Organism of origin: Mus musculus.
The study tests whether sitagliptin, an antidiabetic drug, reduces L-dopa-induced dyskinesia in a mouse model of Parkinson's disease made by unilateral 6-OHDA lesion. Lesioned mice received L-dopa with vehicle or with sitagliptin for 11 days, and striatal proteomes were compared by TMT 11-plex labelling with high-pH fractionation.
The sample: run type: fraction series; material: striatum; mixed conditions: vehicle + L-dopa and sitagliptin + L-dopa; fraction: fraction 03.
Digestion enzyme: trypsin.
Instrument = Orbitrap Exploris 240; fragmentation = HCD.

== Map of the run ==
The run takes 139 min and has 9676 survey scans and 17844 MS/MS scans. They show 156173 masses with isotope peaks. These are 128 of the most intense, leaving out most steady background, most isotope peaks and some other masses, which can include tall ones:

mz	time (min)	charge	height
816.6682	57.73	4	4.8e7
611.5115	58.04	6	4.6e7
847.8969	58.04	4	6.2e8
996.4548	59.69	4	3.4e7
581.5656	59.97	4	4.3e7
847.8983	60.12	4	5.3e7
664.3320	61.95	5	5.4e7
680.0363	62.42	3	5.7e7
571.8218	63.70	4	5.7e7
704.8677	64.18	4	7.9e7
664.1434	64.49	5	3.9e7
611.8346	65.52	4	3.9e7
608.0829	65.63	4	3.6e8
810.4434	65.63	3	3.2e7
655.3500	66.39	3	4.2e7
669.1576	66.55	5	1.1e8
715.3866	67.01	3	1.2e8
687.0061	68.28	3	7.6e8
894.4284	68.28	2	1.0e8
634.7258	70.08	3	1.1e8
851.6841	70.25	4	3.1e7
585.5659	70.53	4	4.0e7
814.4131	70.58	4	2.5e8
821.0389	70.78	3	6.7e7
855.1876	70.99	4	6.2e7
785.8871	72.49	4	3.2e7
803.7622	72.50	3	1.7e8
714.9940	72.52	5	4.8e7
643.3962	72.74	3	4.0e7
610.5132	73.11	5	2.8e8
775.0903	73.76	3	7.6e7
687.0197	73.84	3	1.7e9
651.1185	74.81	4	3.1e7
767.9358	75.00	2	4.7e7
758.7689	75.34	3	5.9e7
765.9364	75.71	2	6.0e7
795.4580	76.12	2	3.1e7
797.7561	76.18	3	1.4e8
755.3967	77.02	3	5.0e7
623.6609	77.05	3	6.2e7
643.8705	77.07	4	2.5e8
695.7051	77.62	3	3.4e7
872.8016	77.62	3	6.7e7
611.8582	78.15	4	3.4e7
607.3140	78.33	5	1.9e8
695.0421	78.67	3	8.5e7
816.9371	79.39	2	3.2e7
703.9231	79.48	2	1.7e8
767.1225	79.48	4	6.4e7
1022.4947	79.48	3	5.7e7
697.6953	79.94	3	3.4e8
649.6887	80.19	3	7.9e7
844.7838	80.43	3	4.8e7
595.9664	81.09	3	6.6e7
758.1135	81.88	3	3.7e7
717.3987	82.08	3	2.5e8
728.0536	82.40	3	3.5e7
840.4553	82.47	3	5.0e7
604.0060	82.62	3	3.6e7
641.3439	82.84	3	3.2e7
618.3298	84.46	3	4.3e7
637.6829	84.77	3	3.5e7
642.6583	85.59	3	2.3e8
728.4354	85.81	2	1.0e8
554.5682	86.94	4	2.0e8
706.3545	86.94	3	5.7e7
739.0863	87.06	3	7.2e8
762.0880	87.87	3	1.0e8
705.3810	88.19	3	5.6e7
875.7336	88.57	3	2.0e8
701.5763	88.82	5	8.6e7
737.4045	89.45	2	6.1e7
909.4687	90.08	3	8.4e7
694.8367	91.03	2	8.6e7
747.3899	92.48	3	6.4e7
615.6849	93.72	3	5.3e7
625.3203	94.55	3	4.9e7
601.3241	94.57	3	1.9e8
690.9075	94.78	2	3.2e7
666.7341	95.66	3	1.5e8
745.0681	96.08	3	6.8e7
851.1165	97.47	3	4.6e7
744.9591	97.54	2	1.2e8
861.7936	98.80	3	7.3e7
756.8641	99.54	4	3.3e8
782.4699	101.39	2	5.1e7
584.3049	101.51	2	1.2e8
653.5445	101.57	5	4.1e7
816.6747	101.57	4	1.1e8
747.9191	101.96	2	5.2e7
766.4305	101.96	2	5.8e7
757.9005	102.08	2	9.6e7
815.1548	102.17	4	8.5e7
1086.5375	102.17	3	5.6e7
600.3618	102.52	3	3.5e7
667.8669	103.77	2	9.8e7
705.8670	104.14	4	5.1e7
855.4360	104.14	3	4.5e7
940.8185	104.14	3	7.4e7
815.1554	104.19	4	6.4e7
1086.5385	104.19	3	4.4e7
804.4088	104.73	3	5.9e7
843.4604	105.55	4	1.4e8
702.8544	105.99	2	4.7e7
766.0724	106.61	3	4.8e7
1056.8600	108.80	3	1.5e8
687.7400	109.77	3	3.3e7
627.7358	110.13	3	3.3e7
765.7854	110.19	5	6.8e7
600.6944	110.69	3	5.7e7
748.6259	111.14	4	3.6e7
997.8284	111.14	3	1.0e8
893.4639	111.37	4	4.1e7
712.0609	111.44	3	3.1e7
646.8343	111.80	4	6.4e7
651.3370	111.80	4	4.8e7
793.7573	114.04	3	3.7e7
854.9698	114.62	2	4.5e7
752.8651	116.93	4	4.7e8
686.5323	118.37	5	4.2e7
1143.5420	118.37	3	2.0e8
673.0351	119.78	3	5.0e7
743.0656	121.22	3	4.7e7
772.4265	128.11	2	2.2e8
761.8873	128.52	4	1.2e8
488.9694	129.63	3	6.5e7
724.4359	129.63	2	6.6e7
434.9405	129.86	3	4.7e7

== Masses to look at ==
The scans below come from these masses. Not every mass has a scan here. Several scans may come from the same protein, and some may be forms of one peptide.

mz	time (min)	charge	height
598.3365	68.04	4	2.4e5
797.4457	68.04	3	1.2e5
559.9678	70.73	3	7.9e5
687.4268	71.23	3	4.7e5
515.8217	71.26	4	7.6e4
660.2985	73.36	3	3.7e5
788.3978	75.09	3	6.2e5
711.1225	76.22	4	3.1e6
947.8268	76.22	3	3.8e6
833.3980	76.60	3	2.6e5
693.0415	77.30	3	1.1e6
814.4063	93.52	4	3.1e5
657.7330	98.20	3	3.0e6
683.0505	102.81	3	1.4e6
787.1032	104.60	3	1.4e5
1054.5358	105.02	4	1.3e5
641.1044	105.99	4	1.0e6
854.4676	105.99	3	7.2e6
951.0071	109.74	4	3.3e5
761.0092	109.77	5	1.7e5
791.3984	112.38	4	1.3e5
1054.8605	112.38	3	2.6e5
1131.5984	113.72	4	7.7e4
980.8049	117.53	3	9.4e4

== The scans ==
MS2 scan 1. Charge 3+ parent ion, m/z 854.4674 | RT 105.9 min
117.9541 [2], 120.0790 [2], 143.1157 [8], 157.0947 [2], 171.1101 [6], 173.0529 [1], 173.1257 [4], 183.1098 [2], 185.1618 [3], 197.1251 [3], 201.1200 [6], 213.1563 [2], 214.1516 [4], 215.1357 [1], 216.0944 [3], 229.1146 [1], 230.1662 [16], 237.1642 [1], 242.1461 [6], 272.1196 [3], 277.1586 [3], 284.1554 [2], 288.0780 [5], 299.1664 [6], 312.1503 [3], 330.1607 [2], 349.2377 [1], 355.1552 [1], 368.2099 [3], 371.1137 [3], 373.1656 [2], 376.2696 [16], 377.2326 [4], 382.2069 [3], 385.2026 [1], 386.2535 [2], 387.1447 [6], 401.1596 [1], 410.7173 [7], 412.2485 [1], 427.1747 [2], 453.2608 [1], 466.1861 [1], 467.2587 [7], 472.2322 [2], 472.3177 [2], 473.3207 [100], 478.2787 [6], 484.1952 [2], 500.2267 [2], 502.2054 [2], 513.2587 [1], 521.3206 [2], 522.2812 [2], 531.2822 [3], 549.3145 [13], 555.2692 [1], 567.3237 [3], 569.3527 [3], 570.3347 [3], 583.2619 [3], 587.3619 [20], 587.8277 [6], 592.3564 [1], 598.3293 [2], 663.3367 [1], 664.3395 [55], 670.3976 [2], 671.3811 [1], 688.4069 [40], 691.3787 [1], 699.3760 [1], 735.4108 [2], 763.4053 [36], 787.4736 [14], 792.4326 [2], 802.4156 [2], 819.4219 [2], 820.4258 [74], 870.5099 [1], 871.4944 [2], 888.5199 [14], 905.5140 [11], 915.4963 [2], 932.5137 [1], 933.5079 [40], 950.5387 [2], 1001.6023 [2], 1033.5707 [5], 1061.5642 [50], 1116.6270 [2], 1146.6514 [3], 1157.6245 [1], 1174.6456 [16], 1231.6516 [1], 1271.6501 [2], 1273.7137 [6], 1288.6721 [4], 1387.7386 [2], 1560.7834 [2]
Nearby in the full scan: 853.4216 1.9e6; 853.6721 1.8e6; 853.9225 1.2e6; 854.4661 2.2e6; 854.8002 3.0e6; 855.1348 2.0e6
Assignments:
immonium F	120.0790
internal GI-28	143.1157
internal VG	157.0947
internal GI	171.1101
internal GD	173.0529
internal TV-28	173.1257
internal TV-18	183.1098
internal IV-28	185.1618
internal LT-18	197.1251
internal TV	201.1200
internal IV	213.1563
internal IQ-28	214.1516
internal LT	215.1357
internal TN	216.0944
internal DL	229.1146
whole tag	230.1662
y2^2+	237.1642
internal IQ	242.1461
internal N[+0.9840]VG	272.1196
internal GDD	288.0780
internal GIQ	299.1664
internal DLT-18	312.1503
internal DLT	330.1607
a1	349.2377
y1	376.2696
b1	377.2326
internal N[+0.9840]VGI	385.2026
internal VGDD	387.1447
internal GDDL	401.1596
internal GIQI	412.2485
y2	473.3207
b2	478.2787
a3	521.3206
b3	549.3145
y3-18	569.3527
y3-17	570.3347
y3	587.3619
b4	664.3395
y4-18	670.3976
y4-17	671.3811
y4	688.4069
a5	735.4108
b5	763.4053
y5	787.4736
a6	792.4326
b6-18	802.4156
b6	820.4258
y6-18	870.5099
y6	888.5199
a7	905.5140
b7-18	915.4963
b7	933.5079
y7	1001.6023
a8	1033.5707
b8	1061.5642
y8	1116.6270
a9	1146.6514
b9-17	1157.6245
b9	1174.6456
y9	1231.6516
y10-17	1271.6501
b10	1273.7137
y10	1288.6721
y11	1387.7386
b13	1560.7834
Candidate sequences: {"[+229.1629]-FTAN[+0.9840]VGIQIVGDDLTVTNPK[+229.1629]": "very strong"}
Source protein: Gamma-enolase (Eno2, P17183)

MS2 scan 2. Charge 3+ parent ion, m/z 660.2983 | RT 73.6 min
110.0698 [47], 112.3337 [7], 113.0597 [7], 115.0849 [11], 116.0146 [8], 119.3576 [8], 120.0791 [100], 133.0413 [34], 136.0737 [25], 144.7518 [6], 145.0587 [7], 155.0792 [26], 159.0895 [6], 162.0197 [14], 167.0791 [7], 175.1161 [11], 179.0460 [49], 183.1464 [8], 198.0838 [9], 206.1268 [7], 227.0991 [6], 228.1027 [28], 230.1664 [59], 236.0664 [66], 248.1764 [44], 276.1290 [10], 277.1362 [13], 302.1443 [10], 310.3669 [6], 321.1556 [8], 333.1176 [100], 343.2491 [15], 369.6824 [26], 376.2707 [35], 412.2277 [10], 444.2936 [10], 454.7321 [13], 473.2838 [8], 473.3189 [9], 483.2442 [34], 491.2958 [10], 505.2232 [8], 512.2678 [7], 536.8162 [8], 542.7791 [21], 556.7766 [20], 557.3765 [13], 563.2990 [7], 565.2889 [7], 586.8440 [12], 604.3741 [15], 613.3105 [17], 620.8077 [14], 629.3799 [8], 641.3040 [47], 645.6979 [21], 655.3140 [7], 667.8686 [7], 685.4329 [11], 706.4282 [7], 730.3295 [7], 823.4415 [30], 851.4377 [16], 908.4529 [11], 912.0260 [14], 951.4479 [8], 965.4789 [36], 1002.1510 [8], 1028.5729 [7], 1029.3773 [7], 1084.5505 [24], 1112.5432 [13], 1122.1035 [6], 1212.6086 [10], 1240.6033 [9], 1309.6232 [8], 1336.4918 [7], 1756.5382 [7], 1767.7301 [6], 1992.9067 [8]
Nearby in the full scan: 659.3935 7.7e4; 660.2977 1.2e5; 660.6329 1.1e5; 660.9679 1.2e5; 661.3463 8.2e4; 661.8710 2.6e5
Assignments:
immonium H	110.0698
immonium F	120.0791
immonium C(cam)	133.0413
internal PG	155.0792
y1	179.0460
internal EP	227.0991
y2	236.0664
internal FQ	276.1290
b2-17	277.1362
internal FPG	302.1443
b5^2+	321.1556
y3	333.1176
b6^2+	369.6824
b8^2+	454.7321
b9^2+	483.2442
b4	512.2678
b10^2+	556.7766
a5	613.3105
b11^2+	620.8077
b5	641.3040
a7	823.4415
b7	851.4377
b8	908.4529
b9	965.4789
a10	1084.5505
b10	1112.5432
a11	1212.6086
b11	1240.6033
Candidate sequences: {"HRFAEPIGGFQC[+57.0215]VFPGC[+57.0215]": "very strong"}
Source protein: Protein phosphatase methylesterase 1 (Ppme1, Q8BVQ5)

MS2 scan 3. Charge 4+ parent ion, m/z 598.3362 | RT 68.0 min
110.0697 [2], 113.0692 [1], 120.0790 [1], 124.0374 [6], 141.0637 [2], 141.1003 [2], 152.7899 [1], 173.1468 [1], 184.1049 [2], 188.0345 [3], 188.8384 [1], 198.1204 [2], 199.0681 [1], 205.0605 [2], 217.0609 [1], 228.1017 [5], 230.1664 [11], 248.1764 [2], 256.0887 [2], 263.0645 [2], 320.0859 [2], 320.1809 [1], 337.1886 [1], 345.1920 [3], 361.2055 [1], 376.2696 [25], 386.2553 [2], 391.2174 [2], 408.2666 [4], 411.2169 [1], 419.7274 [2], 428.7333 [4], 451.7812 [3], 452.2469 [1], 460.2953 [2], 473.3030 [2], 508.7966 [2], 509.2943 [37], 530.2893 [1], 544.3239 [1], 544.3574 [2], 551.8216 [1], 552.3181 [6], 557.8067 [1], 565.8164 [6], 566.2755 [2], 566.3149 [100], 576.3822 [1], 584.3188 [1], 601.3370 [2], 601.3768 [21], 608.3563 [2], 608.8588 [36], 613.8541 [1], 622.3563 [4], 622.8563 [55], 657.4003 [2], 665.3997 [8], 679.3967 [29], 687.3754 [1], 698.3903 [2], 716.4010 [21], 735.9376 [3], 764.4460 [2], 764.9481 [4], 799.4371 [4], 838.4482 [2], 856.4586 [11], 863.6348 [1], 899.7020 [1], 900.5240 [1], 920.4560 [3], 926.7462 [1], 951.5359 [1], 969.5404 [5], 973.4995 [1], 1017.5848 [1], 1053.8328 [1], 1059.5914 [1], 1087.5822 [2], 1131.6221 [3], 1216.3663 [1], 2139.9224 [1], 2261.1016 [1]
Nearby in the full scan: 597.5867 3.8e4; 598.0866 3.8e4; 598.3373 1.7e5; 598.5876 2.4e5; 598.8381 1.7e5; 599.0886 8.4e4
Assignments:
internal GM[+15.9949]	205.0605
whole tag	230.1664
internal M[+15.9949]D	263.0645
internal GM[+15.9949]D	320.0859
b1	345.1920
y1	376.2696
b3^2+	408.2666
b4^2+	451.7812
b5^2+	509.2943
y3	544.3574
b6-17^2+	557.8067
b6^2+	566.3149
y4	601.3768
b7-18^2+	613.8541
b7^2+	622.8563
b8^2+	679.3967
y11^2+	687.3754
y5-18	698.3903
y5	716.4010
b9^2+	735.9376
b10^2+	764.4460
b10^2+ isotope	764.9481
y6-64	799.4371
y7-64	856.4586
y7	920.4560
y8-64	969.5404
b5	1017.5848
b6	1131.6221
Candidate sequences: {"[+229.1629]-DIK[+229.1629]SDNILLGM[+15.9949]DGS[-18.0106]VK[+229.1629]": "strong"}
Source protein: Serine/threonine-protein kinase PAK 1 (Pak1, O88643) (or a close relative)

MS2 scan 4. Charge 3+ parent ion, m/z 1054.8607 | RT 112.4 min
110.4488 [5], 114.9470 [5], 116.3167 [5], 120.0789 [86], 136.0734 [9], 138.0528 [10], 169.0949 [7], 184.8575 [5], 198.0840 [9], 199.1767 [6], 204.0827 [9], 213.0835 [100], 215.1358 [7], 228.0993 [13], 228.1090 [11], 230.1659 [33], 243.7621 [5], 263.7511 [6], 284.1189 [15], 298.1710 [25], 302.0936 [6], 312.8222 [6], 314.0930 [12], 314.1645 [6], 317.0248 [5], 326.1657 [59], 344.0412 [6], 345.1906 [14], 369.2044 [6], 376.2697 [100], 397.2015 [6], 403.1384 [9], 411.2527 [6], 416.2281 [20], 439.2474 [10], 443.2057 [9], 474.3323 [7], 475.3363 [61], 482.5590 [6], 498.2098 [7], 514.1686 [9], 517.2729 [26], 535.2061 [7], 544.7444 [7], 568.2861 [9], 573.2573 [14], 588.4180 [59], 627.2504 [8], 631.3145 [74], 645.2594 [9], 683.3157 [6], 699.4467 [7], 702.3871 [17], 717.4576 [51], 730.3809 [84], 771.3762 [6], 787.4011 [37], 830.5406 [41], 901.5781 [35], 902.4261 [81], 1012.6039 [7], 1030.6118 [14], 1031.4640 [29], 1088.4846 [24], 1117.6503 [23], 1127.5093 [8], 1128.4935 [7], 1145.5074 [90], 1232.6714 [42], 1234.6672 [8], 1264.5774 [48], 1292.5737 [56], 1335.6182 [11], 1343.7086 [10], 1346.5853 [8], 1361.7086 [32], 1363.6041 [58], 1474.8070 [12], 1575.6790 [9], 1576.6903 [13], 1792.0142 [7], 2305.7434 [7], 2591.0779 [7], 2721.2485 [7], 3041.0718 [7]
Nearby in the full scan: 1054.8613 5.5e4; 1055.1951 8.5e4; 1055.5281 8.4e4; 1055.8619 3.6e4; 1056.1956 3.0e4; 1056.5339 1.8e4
Assignments:
immonium F	120.0789
internal AP	169.0949
internal PN[+0.9840]	213.0835
whole tag	230.1659
internal APN[+0.9840]	284.1189
internal GDE	302.0936
internal EAL	314.1645
internal PN[+0.9840]I	326.1657
b1	345.1906
y1	376.2697
internal APN[+0.9840]I	397.2015
internal N[+0.9840]SEA	403.1384
b2	416.2281
internal PN[+0.9840]IL	439.2474
internal EALE	443.2057
y2	475.3363
b3	517.2729
internal PN[+0.9840]ILE	568.2861
y3	588.4180
b4	631.3145
internal PN[+0.9840]ILEN[+0.9840]	683.3157
y4-18	699.4467
a5	702.3871
y4	717.4576
b5	730.3809
b6	787.4011
y5	830.5406
y6	901.5781
b7	902.4261
y7-18	1012.6039
y7	1030.6118
b8	1031.4640
b9	1088.4846
y8	1117.6503
b10	1145.5074
y9	1232.6714
a11	1264.5774
b11	1292.5737
a12	1335.6182
y10-18	1343.7086
b12-17	1346.5853
y10	1361.7086
b12	1363.6041
y11	1474.8070
b14	1575.6790
b14 isotope	1576.6903
Candidate sequences: {"[+229.1629]-DATNVGDEGGFAPN[+0.9840]ILEN[+0.9840]SEALELVK[+229.1629]": "strong", "[+229.1629]-DATNVGDEGGFAPNILEN[+0.9840]SEALELVK[+229.1629] as its M+1 isotope": "very weak"}
Either deamidation, or the instrument picked a heavier isotope.
Source protein: Gamma-enolase (Eno2, P17183)

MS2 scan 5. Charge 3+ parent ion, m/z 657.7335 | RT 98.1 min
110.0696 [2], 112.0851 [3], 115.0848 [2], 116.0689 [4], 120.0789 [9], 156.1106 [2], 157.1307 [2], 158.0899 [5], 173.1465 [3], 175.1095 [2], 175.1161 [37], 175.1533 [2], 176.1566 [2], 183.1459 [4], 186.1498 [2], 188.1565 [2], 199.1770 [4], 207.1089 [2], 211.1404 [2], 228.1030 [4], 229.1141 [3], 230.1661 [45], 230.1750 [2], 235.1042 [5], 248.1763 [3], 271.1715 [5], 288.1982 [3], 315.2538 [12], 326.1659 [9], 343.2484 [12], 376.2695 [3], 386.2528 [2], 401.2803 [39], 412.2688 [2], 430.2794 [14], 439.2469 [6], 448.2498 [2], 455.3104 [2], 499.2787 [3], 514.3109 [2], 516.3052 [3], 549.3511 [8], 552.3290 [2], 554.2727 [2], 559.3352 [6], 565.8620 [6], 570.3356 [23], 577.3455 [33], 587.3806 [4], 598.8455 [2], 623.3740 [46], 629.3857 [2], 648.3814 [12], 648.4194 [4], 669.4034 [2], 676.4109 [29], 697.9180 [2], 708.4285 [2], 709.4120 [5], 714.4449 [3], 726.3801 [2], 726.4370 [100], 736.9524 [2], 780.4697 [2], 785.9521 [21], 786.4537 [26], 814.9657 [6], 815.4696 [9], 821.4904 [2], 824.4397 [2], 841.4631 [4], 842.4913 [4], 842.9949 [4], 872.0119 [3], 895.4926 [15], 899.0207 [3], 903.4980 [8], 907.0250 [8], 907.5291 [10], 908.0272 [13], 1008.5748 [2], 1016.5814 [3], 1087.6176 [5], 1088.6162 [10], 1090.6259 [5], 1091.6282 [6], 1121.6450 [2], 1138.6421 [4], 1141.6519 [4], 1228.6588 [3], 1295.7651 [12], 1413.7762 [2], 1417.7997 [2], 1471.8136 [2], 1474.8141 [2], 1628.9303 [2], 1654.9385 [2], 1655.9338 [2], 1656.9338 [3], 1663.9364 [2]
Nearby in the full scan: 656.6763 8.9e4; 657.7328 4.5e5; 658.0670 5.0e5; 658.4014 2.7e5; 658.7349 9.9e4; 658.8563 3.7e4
Assignments:
immonium R-17	112.0851
immonium F	120.0789
y1-17	158.0899
y1	175.1161
internal PI-28	183.1459
internal SF-28	207.1089
internal PI	211.1404
internal ID	229.1141
whole tag	230.1661
internal SF	235.1042
y2-17	271.1715
y2	288.1982
a1	315.2538
internal DPI	326.1659
b1	343.2484
y3	401.2803
b2-18	412.2688
b2	430.2794
internal PIDL	439.2469
internal PK[+229.1629]	455.3104
y4-17	499.2787
y4	516.3052
a3	549.3511
internal PIDLL	552.3290
b3-18	559.3352
b6^2+	565.8620
internal PK[+229.1629]D	570.3356
b3	577.3455
b7^2+	623.3740
y5	629.3857
y9^2+	648.3814
a4	648.4194
internal VPK[+229.1629]D	669.4034
b4	676.4109
y10^2+	697.9180
y6-18	708.4285
y6-17	709.4120
y6	726.4370
internal PK[+229.1629]DPI	780.4697
b10^2+	785.9521
b10^2+ isotope	786.4537
y12^2+	814.9657
y12^2+ isotope	815.4696
y7-17	824.4397
y7	841.4631
b11^2+	842.4913
b11^2+ isotope	842.9949
internal PK[+229.1629]DPID	895.4926
y9	1295.7651
y12	1628.9303
Candidate sequences: {"[+229.1629]-ISFVPK[+229.1629]DPIDLLR": "very strong"}
Source protein: FERM and PDZ domain-containing protein 4 (Frmpd4, A2AFR3)

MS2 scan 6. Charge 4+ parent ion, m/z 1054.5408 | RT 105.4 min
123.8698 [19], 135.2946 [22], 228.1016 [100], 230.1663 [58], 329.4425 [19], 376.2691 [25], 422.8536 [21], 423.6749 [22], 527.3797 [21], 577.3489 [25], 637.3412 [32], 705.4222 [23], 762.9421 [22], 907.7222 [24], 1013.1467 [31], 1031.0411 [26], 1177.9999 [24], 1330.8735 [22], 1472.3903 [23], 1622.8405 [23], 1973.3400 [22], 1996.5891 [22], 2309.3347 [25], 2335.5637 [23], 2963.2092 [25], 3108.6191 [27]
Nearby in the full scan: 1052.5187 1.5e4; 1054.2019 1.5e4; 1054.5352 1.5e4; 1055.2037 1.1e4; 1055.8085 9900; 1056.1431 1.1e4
Assignments: none
Candidate sequences: not identified

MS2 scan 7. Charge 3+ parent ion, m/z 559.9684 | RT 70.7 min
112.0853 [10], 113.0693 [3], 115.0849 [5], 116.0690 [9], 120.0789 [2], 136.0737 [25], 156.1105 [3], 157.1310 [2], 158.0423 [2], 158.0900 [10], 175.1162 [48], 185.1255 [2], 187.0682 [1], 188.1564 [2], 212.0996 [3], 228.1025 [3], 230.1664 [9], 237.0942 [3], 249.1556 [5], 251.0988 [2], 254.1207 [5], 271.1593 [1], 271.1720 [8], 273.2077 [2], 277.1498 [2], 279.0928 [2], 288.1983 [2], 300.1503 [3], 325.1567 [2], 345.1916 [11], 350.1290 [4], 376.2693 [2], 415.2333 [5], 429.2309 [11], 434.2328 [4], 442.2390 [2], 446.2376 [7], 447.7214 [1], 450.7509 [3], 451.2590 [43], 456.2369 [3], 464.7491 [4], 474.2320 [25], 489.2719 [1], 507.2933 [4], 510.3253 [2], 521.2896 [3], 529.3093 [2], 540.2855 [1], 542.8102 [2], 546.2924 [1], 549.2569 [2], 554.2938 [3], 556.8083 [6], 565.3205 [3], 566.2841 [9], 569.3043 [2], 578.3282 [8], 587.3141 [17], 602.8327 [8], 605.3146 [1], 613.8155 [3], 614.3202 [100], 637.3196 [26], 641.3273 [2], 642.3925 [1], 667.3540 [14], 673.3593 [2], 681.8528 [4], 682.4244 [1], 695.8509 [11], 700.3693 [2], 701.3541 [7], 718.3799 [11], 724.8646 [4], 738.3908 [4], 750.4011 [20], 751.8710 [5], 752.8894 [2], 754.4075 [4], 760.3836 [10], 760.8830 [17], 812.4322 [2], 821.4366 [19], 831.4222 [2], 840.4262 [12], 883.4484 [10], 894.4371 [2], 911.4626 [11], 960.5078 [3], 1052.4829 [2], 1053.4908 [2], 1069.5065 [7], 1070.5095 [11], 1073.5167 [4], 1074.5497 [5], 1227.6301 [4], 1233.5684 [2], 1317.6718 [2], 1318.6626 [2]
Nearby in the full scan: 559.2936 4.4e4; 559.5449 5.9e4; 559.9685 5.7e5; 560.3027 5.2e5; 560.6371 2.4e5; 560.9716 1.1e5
Assignments:
immonium R-17	112.0853
immonium Y	136.0737
internal AI-28	157.1310
y1-17	158.0900
y1	175.1162
internal AI	185.1255
internal AD	187.0682
whole tag	230.1664
internal YL-28	249.1556
internal DY-28	251.0988
y2-17	271.1720
internal YL	277.1498
internal DY	279.0928
y2	288.1983
internal IAD	300.1503
b1	345.1916
internal ADY	350.1290
b5^2+	429.2309
y3-17	434.2328
a2	446.2376
y3	451.2590
b6-17^2+	456.2369
b6^2+	464.7491
b2	474.2320
y8^2+	489.2719
b7^2+	521.2896
y9^2+	546.2924
y4-17	549.2569
parent-17^3+	554.2938
b8^2+	556.8083
y4	566.2841
b3-18	569.3043
b3	587.3141
y10^2+	602.8327
b9-18^2+	605.3146
b9^2+	614.3202
y5	637.3196
y11^2+	667.3540
a4	673.3593
b10^2+	695.8509
b4	701.3541
y6	750.4011
y7	821.4366
b5-17	840.4262
b6-17	911.4626
y8-17	960.5078
y9-17	1074.5497
b9	1227.6301
Candidate sequences: {"[+229.1629]-DELNRAIADYLR": "very strong"}
Source protein: Platelet-activating factor acetylhydrolase IB subunit beta (Pafah1b1, P63005)

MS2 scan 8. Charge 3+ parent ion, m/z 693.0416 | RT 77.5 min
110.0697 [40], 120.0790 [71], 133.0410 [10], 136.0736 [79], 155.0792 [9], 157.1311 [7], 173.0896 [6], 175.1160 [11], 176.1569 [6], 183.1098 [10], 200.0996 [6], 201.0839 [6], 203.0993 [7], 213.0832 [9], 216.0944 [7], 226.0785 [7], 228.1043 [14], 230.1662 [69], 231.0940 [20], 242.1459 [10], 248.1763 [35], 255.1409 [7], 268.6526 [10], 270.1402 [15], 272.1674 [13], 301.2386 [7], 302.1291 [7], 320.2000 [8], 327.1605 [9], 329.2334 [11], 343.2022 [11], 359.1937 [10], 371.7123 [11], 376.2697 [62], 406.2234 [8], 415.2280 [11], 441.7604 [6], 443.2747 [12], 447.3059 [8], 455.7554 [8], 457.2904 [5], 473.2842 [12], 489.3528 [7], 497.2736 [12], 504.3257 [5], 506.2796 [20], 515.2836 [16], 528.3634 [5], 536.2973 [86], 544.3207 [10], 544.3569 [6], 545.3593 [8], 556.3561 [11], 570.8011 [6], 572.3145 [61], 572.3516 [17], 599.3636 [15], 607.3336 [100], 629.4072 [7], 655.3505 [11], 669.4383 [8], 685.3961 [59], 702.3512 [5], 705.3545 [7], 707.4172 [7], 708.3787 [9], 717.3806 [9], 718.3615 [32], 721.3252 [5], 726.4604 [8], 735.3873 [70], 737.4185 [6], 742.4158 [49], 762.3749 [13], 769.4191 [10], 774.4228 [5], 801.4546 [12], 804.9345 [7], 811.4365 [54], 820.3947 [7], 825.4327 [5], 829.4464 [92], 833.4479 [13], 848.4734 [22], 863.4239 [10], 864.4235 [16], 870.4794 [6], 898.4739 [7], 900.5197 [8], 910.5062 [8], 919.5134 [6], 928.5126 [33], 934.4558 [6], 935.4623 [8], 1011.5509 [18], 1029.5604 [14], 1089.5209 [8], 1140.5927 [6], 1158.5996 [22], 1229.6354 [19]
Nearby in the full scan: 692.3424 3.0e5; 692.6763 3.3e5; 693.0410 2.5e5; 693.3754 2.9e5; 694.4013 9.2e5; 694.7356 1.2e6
Assignments:
immonium C(cam)	133.0410
internal EA-28	173.0896
internal QA	200.0996
internal EA	201.0839
internal TE-28	203.0993
internal TE-18	213.0832
whole tag	230.1662
internal TE	231.0940
internal IQ	242.1459
y2^2+	268.6526
a1	301.2386
internal TEA	302.1291
b1	329.2334
y1	376.2697
b2	443.2747
y2	536.2973
a3	544.3207
b3	572.3145
y3	607.3336
b4	685.3961
y4-18	717.3806
y4-17	718.3615
y4	735.3873
b5	742.4158
a6	801.4546
b6-18	811.4365
b6	829.4464
y5	848.4734
a7	900.5197
b7-18	910.5062
y6	919.5134
b7	928.5126
b8-18	1011.5509
b8	1029.5604
b9-18	1140.5927
b9	1158.5996
b10	1229.6354
Candidate sequences: {"[+229.1629]-VNQ[+0.9840]IGSVTEAIQAC[+57.0215]K[+229.1629]": "moderate", "[+229.1629]-VN[+0.9840]QIGSVTEAIQAC[+57.0215]K[+229.1629]": "very weak"}
Too few site-determining ions to place the modification firmly.
Source protein: Gamma-enolase (Eno2, P17183)

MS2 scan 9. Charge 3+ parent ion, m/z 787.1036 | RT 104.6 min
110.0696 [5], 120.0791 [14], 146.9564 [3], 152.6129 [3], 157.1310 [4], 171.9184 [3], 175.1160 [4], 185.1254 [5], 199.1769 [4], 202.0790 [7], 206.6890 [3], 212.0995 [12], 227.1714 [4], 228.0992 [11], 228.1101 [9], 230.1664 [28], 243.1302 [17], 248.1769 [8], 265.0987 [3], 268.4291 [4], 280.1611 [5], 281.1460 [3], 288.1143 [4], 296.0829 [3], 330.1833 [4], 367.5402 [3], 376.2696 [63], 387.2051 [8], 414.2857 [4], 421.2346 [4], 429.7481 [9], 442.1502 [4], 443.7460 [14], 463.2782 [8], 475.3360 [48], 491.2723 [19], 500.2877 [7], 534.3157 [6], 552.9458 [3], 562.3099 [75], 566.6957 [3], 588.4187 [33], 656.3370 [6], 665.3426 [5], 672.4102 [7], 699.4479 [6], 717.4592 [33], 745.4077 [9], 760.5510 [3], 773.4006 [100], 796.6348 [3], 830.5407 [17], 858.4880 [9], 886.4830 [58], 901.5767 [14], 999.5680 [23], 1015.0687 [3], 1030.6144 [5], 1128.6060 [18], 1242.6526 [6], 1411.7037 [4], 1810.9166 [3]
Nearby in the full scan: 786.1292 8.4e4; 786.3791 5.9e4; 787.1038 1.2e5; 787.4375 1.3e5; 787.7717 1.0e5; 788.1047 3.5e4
Compared with scan 4, the neutral mass is about 803.27 Da lighter. Shared peaks include scan 4's y1, y2, y3, y4, y5, y6 and y7.
Assignments:
immonium F	120.0791
internal AL-28	157.1310
internal AL	185.1254
internal IL-28	199.1769
internal NS	202.0790
internal PN	212.0995
internal IL	227.1714
whole tag	230.1664
internal LE	243.1302
internal SEA	288.1143
y1	376.2696
a3	463.2782
y2	475.3360
b3	491.2723
a4	534.3157
b4	562.3099
y3	588.4187
y4-18	699.4479
y4	717.4592
a6	745.4077
b6	773.4006
y5	830.5407
a7	858.4880
b7	886.4830
y6	901.5767
b8	999.5680
y7	1030.6144
b9	1128.6060
b10	1242.6526
Candidate sequences: {"[+229.1629]-GGFAPNILENSEALELVK[+229.1629]": "very strong"}
Source protein: Gamma-enolase (Eno2, P17183)

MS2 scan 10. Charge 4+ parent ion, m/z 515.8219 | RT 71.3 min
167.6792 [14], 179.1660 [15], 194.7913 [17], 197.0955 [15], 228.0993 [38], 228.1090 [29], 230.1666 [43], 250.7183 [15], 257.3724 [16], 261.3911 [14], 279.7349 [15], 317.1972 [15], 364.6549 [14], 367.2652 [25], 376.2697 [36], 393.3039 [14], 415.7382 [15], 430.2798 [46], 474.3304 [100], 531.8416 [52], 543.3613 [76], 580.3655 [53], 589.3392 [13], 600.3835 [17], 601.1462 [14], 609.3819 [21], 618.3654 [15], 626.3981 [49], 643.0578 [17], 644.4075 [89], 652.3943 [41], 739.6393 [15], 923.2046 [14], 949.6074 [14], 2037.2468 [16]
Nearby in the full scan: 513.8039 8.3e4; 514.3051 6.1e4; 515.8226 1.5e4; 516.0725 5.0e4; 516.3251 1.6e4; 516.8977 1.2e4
Assignments:
whole tag	230.1666
b1	317.1972
y2^2+	367.2652
y1	376.2697
b2	430.2798
y4^2+	474.3304
y5^2+	531.8416
b3	543.3613
y6^2+	580.3655
b4-18	626.3981
b4	644.4075
y8^2+	652.3943
Candidate sequences: {"[+229.1629]-SLLTLSGPDTLK[+229.1629]K[+229.1629]": "very strong"}
Source protein: FERM and PDZ domain-containing protein 4 (Frmpd4, A2AFR3)

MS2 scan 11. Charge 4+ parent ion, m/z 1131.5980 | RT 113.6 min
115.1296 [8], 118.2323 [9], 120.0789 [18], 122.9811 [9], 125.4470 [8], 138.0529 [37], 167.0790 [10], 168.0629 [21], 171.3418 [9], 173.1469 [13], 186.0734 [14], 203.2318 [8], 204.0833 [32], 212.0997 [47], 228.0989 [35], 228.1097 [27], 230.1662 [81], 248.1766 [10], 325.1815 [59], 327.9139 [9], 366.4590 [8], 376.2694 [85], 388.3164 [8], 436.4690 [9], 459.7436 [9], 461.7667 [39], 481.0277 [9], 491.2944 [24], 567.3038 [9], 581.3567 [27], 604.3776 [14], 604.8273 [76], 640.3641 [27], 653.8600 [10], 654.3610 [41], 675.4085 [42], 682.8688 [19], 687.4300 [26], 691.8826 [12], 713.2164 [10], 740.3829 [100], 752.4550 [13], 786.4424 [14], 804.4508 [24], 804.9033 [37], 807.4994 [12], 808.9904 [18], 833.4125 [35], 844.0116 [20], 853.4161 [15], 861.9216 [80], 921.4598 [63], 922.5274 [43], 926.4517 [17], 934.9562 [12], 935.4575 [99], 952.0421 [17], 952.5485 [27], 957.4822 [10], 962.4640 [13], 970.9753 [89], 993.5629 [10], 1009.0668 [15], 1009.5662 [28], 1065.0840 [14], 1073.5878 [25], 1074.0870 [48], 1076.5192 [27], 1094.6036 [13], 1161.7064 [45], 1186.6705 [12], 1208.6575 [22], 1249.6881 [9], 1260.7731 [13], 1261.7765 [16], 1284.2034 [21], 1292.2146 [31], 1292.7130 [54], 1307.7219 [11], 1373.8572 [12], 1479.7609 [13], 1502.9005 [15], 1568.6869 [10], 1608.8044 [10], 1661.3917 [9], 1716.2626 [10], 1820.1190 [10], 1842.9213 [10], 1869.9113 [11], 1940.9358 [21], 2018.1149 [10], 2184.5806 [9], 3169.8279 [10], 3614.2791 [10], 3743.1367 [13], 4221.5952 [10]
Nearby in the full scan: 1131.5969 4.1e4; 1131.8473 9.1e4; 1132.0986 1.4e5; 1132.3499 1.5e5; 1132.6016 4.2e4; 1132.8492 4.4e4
Assignments:
immonium F	120.0789
internal PN	212.0997
whole tag	230.1662
internal PNI	325.1815
y1	376.2694
b4^2+	461.7667
y2	491.2944
internal PNILE	567.3038
y6^2+	581.3567
y3	604.3776
b7^2+	604.8273
b8^2+	654.3610
y4	675.4085
b9^2+	682.8688
y8^2+	687.4300
b10^2+	740.3829
y5-18	786.4424
y5	804.4508
b11^2+	804.9033
b3	807.4994
b12^2+	833.4125
y11^2+	844.0116
b13-17^2+	853.4161
b13^2+	861.9216
b4	922.5274
b14-18^2+	926.4517
b14^2+	935.4575
y13^2+	952.0421
y13^2+ isotope	952.5485
b15-17^2+	962.4640
b15^2+	970.9753
b5	993.5629
y14^2+	1009.0668
y14^2+ isotope	1009.5662
y15^2+	1073.5878
y15^2+ isotope	1074.0870
b17^2+	1076.5192
b6	1094.6036
y6	1161.7064
y17^2+	1186.6705
b7	1208.6575
y7	1260.7731
y7 isotope	1261.7765
y19^2+	1292.2146
y19^2+ isotope	1292.7130
b8	1307.7219
y8	1373.8572
b10	1479.7609
y9	1502.9005
b11	1608.8044
b14	1869.9113
b15	1940.9358
Candidate sequences: {"[+229.1629]-YGK[+229.1629]DATNVGDEGGFAPNILENSEALELVK[+229.1629]EAIDK[+229.1629]": "very strong"}
Source protein: Gamma-enolase (Eno2, P17183)

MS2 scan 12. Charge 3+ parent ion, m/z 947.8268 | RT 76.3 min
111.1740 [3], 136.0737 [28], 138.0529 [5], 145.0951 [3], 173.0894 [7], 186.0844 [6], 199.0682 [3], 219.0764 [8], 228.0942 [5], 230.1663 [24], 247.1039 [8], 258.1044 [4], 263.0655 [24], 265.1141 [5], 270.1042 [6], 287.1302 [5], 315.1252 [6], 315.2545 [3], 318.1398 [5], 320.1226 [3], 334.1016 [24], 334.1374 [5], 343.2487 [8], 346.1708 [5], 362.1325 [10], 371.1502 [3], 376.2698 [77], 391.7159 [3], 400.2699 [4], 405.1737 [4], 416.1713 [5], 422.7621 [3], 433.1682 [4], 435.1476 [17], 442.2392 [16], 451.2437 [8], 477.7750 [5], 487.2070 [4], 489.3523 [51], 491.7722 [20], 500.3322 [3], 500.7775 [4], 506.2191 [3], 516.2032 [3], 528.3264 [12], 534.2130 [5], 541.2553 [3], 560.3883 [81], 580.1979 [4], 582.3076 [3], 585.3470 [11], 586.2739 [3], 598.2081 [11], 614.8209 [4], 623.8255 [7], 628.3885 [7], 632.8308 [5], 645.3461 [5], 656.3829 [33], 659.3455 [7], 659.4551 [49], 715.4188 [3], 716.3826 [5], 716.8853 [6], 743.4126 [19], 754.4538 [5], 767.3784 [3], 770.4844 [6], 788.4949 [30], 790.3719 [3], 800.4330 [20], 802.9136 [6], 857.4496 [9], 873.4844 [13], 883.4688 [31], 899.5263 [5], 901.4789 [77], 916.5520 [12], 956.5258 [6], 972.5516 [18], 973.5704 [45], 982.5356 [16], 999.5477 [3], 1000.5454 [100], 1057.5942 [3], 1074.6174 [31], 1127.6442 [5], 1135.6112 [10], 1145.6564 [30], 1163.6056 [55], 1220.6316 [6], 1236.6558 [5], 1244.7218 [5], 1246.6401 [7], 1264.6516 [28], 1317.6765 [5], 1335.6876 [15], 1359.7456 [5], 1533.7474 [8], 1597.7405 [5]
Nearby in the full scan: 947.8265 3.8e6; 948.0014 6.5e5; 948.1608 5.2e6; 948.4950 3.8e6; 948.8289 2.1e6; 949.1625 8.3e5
Assignments:
immonium Y	136.0737
internal TA-28	145.0951
internal TA	173.0894
internal GQ	186.0844
internal AM[+15.9949]	219.0764
whole tag	230.1663
internal YT-18	247.1039
internal QE	258.1044
internal M[+15.9949]D	263.0655
internal YT	265.1141
internal TGQ	287.1302
internal GQE	315.1252
a1	315.2545
internal TAM[+15.9949]	320.1226
internal AM[+15.9949]D	334.1016
b1	343.2487
internal M[+15.9949]DV	362.1325
y1	376.2698
b2	400.2699
internal TGQE	416.1713
internal AM[+15.9949]DV	433.1682
internal TAM[+15.9949]D	435.1476
y2	489.3523
a3	500.3322
b3	528.3264
y3	560.3883
b4	585.3470
a5	628.3885
b5	656.3829
y4	659.4551
a6	715.4188
b6	743.4126
y5-18	770.4844
y5	788.4949
b7	800.4330
a8	873.4844
b8-18	883.4688
y6-17	899.5263
b8	901.4789
y6	916.5520
a9	972.5516
y7	973.5704
b9-18	982.5356
b9	1000.5454
y8-17	1057.5942
y8	1074.6174
y9-18	1127.6442
a10	1135.6112
y9	1145.6564
b10	1163.6056
a11	1236.6558
y10	1244.7218
b11-18	1246.6401
b11	1264.6516
b12-18	1317.6765
b12	1335.6876
y11	1359.7456
b14-64	1533.7474
b14	1597.7405
Candidate sequences: {"[+229.1629]-IGQGASGTVYTAM[+15.9949]DVATGQEVAIK[+229.1629]": "very strong"}
Source protein: Serine/threonine-protein kinase PAK 1 (Pak1, O88643)

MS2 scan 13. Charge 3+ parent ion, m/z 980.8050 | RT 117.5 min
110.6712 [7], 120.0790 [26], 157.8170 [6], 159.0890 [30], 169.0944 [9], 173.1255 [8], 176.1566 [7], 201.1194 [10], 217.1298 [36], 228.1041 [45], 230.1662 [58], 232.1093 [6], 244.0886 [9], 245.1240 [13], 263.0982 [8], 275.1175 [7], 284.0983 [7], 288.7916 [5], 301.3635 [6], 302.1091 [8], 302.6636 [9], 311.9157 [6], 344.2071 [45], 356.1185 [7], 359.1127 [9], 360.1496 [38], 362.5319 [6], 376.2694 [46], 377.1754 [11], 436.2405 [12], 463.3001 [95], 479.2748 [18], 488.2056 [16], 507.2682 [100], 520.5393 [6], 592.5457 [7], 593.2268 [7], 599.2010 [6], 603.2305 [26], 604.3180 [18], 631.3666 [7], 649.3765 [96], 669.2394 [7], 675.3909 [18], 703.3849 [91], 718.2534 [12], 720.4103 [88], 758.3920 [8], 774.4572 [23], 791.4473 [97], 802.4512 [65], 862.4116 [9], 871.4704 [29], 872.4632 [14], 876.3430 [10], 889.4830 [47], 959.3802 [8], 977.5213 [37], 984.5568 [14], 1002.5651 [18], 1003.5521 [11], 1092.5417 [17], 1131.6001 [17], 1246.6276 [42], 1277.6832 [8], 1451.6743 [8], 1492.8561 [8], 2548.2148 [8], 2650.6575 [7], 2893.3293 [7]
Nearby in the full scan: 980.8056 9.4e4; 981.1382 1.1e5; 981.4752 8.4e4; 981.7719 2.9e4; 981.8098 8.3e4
Assignments:
immonium F	120.0790
immonium W	159.0890
internal SI-28	173.1255
internal SI	201.1194
internal PF-28	217.1298
whole tag	230.1662
internal DQ	244.0886
internal PF	245.1240
internal FD	263.0982
internal DW	302.1091
b1	344.2071
internal DQD	359.1127
internal DPF	360.1496
y1	376.2694
y2	463.3001
a2	479.2748
internal PFDQ	488.2056
b2	507.2682
internal PFDQD	603.2305
b3	604.3180
y3-18	631.3666
y3	649.3765
a4	675.3909
b4	703.3849
internal PFDQDD	718.2534
y4	720.4103
a5	774.4572
y5	791.4473
b5	802.4512
b6-18	871.4704
b6-17	872.4632
b6	889.4830
y6	977.5213
b7-18	984.5568
b7	1002.5651
y7	1092.5417
b8	1131.6001
b9	1246.6276
Candidate sequences: {"[+229.1629]-NYPVVSIEDPFDQDDWAAWSK[+229.1629]": "very strong"}
Source protein: Gamma-enolase (Eno2, P17183)

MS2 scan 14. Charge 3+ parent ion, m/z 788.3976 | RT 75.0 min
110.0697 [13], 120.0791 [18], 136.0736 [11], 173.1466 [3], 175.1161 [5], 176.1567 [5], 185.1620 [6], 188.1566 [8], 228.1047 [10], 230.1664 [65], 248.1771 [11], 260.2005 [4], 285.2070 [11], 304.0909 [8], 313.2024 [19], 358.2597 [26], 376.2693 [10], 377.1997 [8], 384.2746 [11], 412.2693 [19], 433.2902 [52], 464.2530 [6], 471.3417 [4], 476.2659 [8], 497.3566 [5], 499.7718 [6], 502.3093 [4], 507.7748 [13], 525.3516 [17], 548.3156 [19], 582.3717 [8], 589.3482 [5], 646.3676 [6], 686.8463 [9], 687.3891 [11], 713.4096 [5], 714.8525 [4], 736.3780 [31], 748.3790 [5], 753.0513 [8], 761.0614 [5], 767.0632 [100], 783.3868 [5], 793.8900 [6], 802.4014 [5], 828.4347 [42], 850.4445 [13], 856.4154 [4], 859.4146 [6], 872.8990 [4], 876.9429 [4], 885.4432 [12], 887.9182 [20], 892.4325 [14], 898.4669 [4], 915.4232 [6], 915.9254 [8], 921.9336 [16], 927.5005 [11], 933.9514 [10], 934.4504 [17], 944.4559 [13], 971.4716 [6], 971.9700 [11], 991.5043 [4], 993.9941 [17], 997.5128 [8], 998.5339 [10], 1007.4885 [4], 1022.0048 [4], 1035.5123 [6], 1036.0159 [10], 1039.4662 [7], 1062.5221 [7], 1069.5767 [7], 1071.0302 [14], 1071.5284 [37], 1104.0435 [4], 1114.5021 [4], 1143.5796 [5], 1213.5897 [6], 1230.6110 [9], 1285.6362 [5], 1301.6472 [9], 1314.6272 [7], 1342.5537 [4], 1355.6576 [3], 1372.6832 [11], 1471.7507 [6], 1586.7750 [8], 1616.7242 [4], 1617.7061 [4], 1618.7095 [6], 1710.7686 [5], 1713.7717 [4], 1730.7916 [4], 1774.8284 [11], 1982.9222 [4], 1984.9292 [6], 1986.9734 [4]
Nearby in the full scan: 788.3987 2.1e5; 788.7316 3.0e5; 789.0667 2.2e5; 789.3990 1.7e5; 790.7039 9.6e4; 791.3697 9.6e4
Assignments:
immonium F	120.0791
immonium Y	136.0736
whole tag	230.1664
internal GMD	304.0909
y1-18	358.2597
y1	376.2693
b1	377.1997
b2-64	412.2693
y2	433.2902
b2	476.2659
y6^2+	507.7748
b3-64	525.3516
y3	548.3156
b4-64	582.3717
b3	589.3482
b4	646.3676
y10^2+	686.8463
y4-17	687.3891
b5-64	713.4096
y11^2+	736.3780
parent-64^3+	767.0632
y12^2+	793.8900
b6-64	828.4347
y5-17	850.4445
y13^2+	859.4146
y14^2+	887.9182
b6	892.4325
b7-64	927.5005
y15^2+	944.4559
b7	991.5043
y16^2+	993.9941
y6-17	997.5128
b8-64	998.5339
b9-64	1069.5767
y7	1143.5796
y8-17	1213.5897
y8	1230.6110
b11-64	1285.6362
y9	1301.6472
y10-17	1355.6576
y10	1372.6832
y11	1471.7507
y12	1586.7750
y14	1774.8284
y16	1986.9734
Candidate sequences: {"[+229.1629]-M[+15.9949]VIGMDVAASEFYRDGK[+229.1629]": "very strong"}
Source protein: Gamma-enolase (Eno2, P17183)

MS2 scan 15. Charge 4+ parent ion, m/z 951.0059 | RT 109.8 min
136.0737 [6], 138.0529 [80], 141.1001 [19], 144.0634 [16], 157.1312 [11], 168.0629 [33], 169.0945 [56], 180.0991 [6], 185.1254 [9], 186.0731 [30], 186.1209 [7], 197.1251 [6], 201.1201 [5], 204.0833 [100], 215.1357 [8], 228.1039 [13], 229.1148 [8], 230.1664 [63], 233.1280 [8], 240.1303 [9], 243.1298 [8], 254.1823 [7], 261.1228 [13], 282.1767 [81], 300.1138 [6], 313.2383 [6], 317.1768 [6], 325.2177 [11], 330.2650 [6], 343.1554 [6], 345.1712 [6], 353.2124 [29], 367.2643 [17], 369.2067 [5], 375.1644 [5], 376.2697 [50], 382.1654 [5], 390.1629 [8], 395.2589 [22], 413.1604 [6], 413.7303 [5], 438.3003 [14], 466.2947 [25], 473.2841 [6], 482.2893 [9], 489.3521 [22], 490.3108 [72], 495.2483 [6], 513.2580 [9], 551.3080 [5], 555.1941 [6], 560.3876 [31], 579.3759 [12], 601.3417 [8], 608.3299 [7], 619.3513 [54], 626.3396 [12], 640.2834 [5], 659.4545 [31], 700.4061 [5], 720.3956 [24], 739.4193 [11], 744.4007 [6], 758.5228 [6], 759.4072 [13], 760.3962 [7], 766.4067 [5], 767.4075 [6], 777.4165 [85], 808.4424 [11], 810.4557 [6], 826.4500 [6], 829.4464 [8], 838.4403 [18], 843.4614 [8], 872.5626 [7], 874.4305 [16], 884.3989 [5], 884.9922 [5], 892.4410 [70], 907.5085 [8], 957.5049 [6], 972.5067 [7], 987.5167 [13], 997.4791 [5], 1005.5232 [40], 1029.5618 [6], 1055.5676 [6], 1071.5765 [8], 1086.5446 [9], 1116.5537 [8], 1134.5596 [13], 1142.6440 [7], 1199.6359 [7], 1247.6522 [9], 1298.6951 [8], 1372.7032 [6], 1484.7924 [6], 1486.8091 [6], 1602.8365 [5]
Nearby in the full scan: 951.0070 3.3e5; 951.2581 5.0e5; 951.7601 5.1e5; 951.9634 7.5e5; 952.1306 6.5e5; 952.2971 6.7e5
Assignments:
a2	157.1312
b2	185.1254
whole tag	230.1664
internal APA	240.1303
a3	254.1823
b3	282.1767
a4	325.2177
internal LDN	343.1554
internal ISSG	345.1712
b4	353.2124
internal NLM[+15.9949]	375.1644
y1	376.2697
internal M[+15.9949]LE	390.1629
internal PALI	395.2589
a5	438.3003
b5	466.2947
y2-17	473.2841
internal PALIS	482.2893
y2	490.3108
b6	579.3759
y3-18	601.3417
y3	619.3513
internal K[+229.1629]LDN	700.4061
y4	720.3956
internal EQEK[+229.1629]	744.4007
y5-18	759.4072
y5-17	760.3962
y5	777.4165
b9	810.4557
y6-18	874.4305
y6	892.4410
y7-18	987.5167
y7	1005.5232
y8-18	1116.5537
y8	1134.5596
y9	1247.6522
Candidate sequences: {"IAPALISSGISVVEQEK[+229.1629]LDNLM[+15.9949]LELDGTENK[+229.1629]": "strong"}
Source protein: Gamma-enolase (Eno2, P17183)

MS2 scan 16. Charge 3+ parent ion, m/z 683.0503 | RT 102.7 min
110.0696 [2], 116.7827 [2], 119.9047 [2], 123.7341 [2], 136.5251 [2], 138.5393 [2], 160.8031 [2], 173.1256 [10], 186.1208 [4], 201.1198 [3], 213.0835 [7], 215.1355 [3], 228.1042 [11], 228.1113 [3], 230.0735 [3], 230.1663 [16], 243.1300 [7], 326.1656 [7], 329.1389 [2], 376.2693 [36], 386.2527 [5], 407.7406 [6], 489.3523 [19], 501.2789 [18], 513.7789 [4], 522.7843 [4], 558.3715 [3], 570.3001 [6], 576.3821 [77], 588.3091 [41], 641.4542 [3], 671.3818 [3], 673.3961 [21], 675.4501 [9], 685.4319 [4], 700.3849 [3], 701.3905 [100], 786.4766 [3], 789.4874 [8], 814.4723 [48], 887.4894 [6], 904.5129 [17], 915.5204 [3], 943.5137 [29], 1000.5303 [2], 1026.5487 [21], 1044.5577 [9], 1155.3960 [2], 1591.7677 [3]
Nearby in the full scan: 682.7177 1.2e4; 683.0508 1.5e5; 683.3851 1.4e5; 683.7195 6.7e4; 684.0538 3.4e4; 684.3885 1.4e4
Assignments:
internal SI-28	173.1256
internal SI	201.1198
internal LE-28	215.1355
internal DN	230.0735
whole tag	230.1663
internal LE	243.1300
internal VDN	329.1389
y1	376.2693
b2	386.2527
y2	489.3523
b3	501.2789
y3-18	558.3715
b4-18	570.3001
y3	576.3821
b4	588.3091
a5	673.3961
y4	675.4501
b5	701.3905
a6	786.4766
y5	789.4874
b6	814.4723
y6-17	887.4894
y6	904.5129
a7	915.5204
b7	943.5137
b8-18	1026.5487
b8	1044.5577
Candidate sequences: {"[+229.1629]-GVDSILETVDNVSLK[+229.1629]": "very strong"}
Source protein: Coiled-coil domain-containing protein R3HCC1L (R3hcc1l, Q8BJM3)

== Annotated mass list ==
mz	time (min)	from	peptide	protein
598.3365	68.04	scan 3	[+229.1629]-DIK[+229.1629]SDNILLGM[+15.9949]DGS[-18.0106]VK[+229.1629]	Pak1 (or a close relative)
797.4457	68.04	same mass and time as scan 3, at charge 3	[+229.1629]-DIK[+229.1629]SDNILLGM[+15.9949]DGS[-18.0106]VK[+229.1629]	Pak1 (or a close relative)
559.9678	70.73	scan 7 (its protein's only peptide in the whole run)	[+229.1629]-DELNRAIADYLR	Pafah1b1 (rests on one peptide)
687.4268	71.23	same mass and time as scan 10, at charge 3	[+229.1629]-SLLTLSGPDTLK[+229.1629]K[+229.1629]	Frmpd4
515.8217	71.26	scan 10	[+229.1629]-SLLTLSGPDTLK[+229.1629]K[+229.1629]	Frmpd4
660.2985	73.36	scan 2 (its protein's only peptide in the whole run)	HRFAEPIGGFQC[+57.0215]VFPGC[+57.0215]	Ppme1 (rests on one peptide)
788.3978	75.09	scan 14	[+229.1629]-M[+15.9949]VIGMDVAASEFYRDGK[+229.1629]	Eno2
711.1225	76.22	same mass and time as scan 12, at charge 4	[+229.1629]-IGQGASGTVYTAM[+15.9949]DVATGQEVAIK[+229.1629]	Pak1
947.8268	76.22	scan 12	[+229.1629]-IGQGASGTVYTAM[+15.9949]DVATGQEVAIK[+229.1629]	Pak1
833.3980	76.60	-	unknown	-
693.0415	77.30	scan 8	[+229.1629]-VNQ[+0.9840]IGSVTEAIQAC[+57.0215]K[+229.1629] (site uncertain)	Eno2
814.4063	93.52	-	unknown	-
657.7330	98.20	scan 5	[+229.1629]-ISFVPK[+229.1629]DPIDLLR	Frmpd4
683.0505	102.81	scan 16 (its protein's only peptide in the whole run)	[+229.1629]-GVDSILETVDNVSLK[+229.1629]	R3hcc1l (rests on one peptide)
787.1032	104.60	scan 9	[+229.1629]-GGFAPNILENSEALELVK[+229.1629]	Eno2
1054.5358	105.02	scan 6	unknown	-
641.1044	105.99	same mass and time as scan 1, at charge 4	[+229.1629]-FTAN[+0.9840]VGIQIVGDDLTVTNPK[+229.1629]	Eno2
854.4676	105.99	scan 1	[+229.1629]-FTAN[+0.9840]VGIQIVGDDLTVTNPK[+229.1629]	Eno2
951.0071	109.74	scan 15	IAPALISSGISVVEQEK[+229.1629]LDNLM[+15.9949]LELDGTENK[+229.1629]	Eno2
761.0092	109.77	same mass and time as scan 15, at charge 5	IAPALISSGISVVEQEK[+229.1629]LDNLM[+15.9949]LELDGTENK[+229.1629]	Eno2
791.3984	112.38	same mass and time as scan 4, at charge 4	[+229.1629]-DATNVGDEGGFAPN[+0.9840]ILEN[+0.9840]SEALELVK[+229.1629]	Eno2
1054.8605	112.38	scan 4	[+229.1629]-DATNVGDEGGFAPN[+0.9840]ILEN[+0.9840]SEALELVK[+229.1629]	Eno2
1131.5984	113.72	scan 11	[+229.1629]-YGK[+229.1629]DATNVGDEGGFAPNILENSEALELVK[+229.1629]EAIDK[+229.1629]	Eno2
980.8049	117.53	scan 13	[+229.1629]-NYPVVSIEDPFDQDDWAAWSK[+229.1629]	Eno2

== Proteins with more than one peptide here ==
- Scans 1, 4, 8, 9, 11, 13, 14 and 15: 8 peptides of Gamma-enolase (Eno2, P17183). These scans cover residues 73-103, 200-233, 240-256, 286-326 and 344-358 of its 434 residues.
- Scans 3 and 12: 2 peptides of Serine/threonine-protein kinase PAK 1 (Pak1, O88643). These scans cover residues 276-299 and 389-404 of its 545 residues. 1 of the peptides could also come from a close relative.
- Scans 5 and 10: 2 peptides of FERM and PDZ domain-containing protein 4 (Frmpd4, A2AFR3). These scans cover residues 287-299 and 629-641 of its 1320 residues.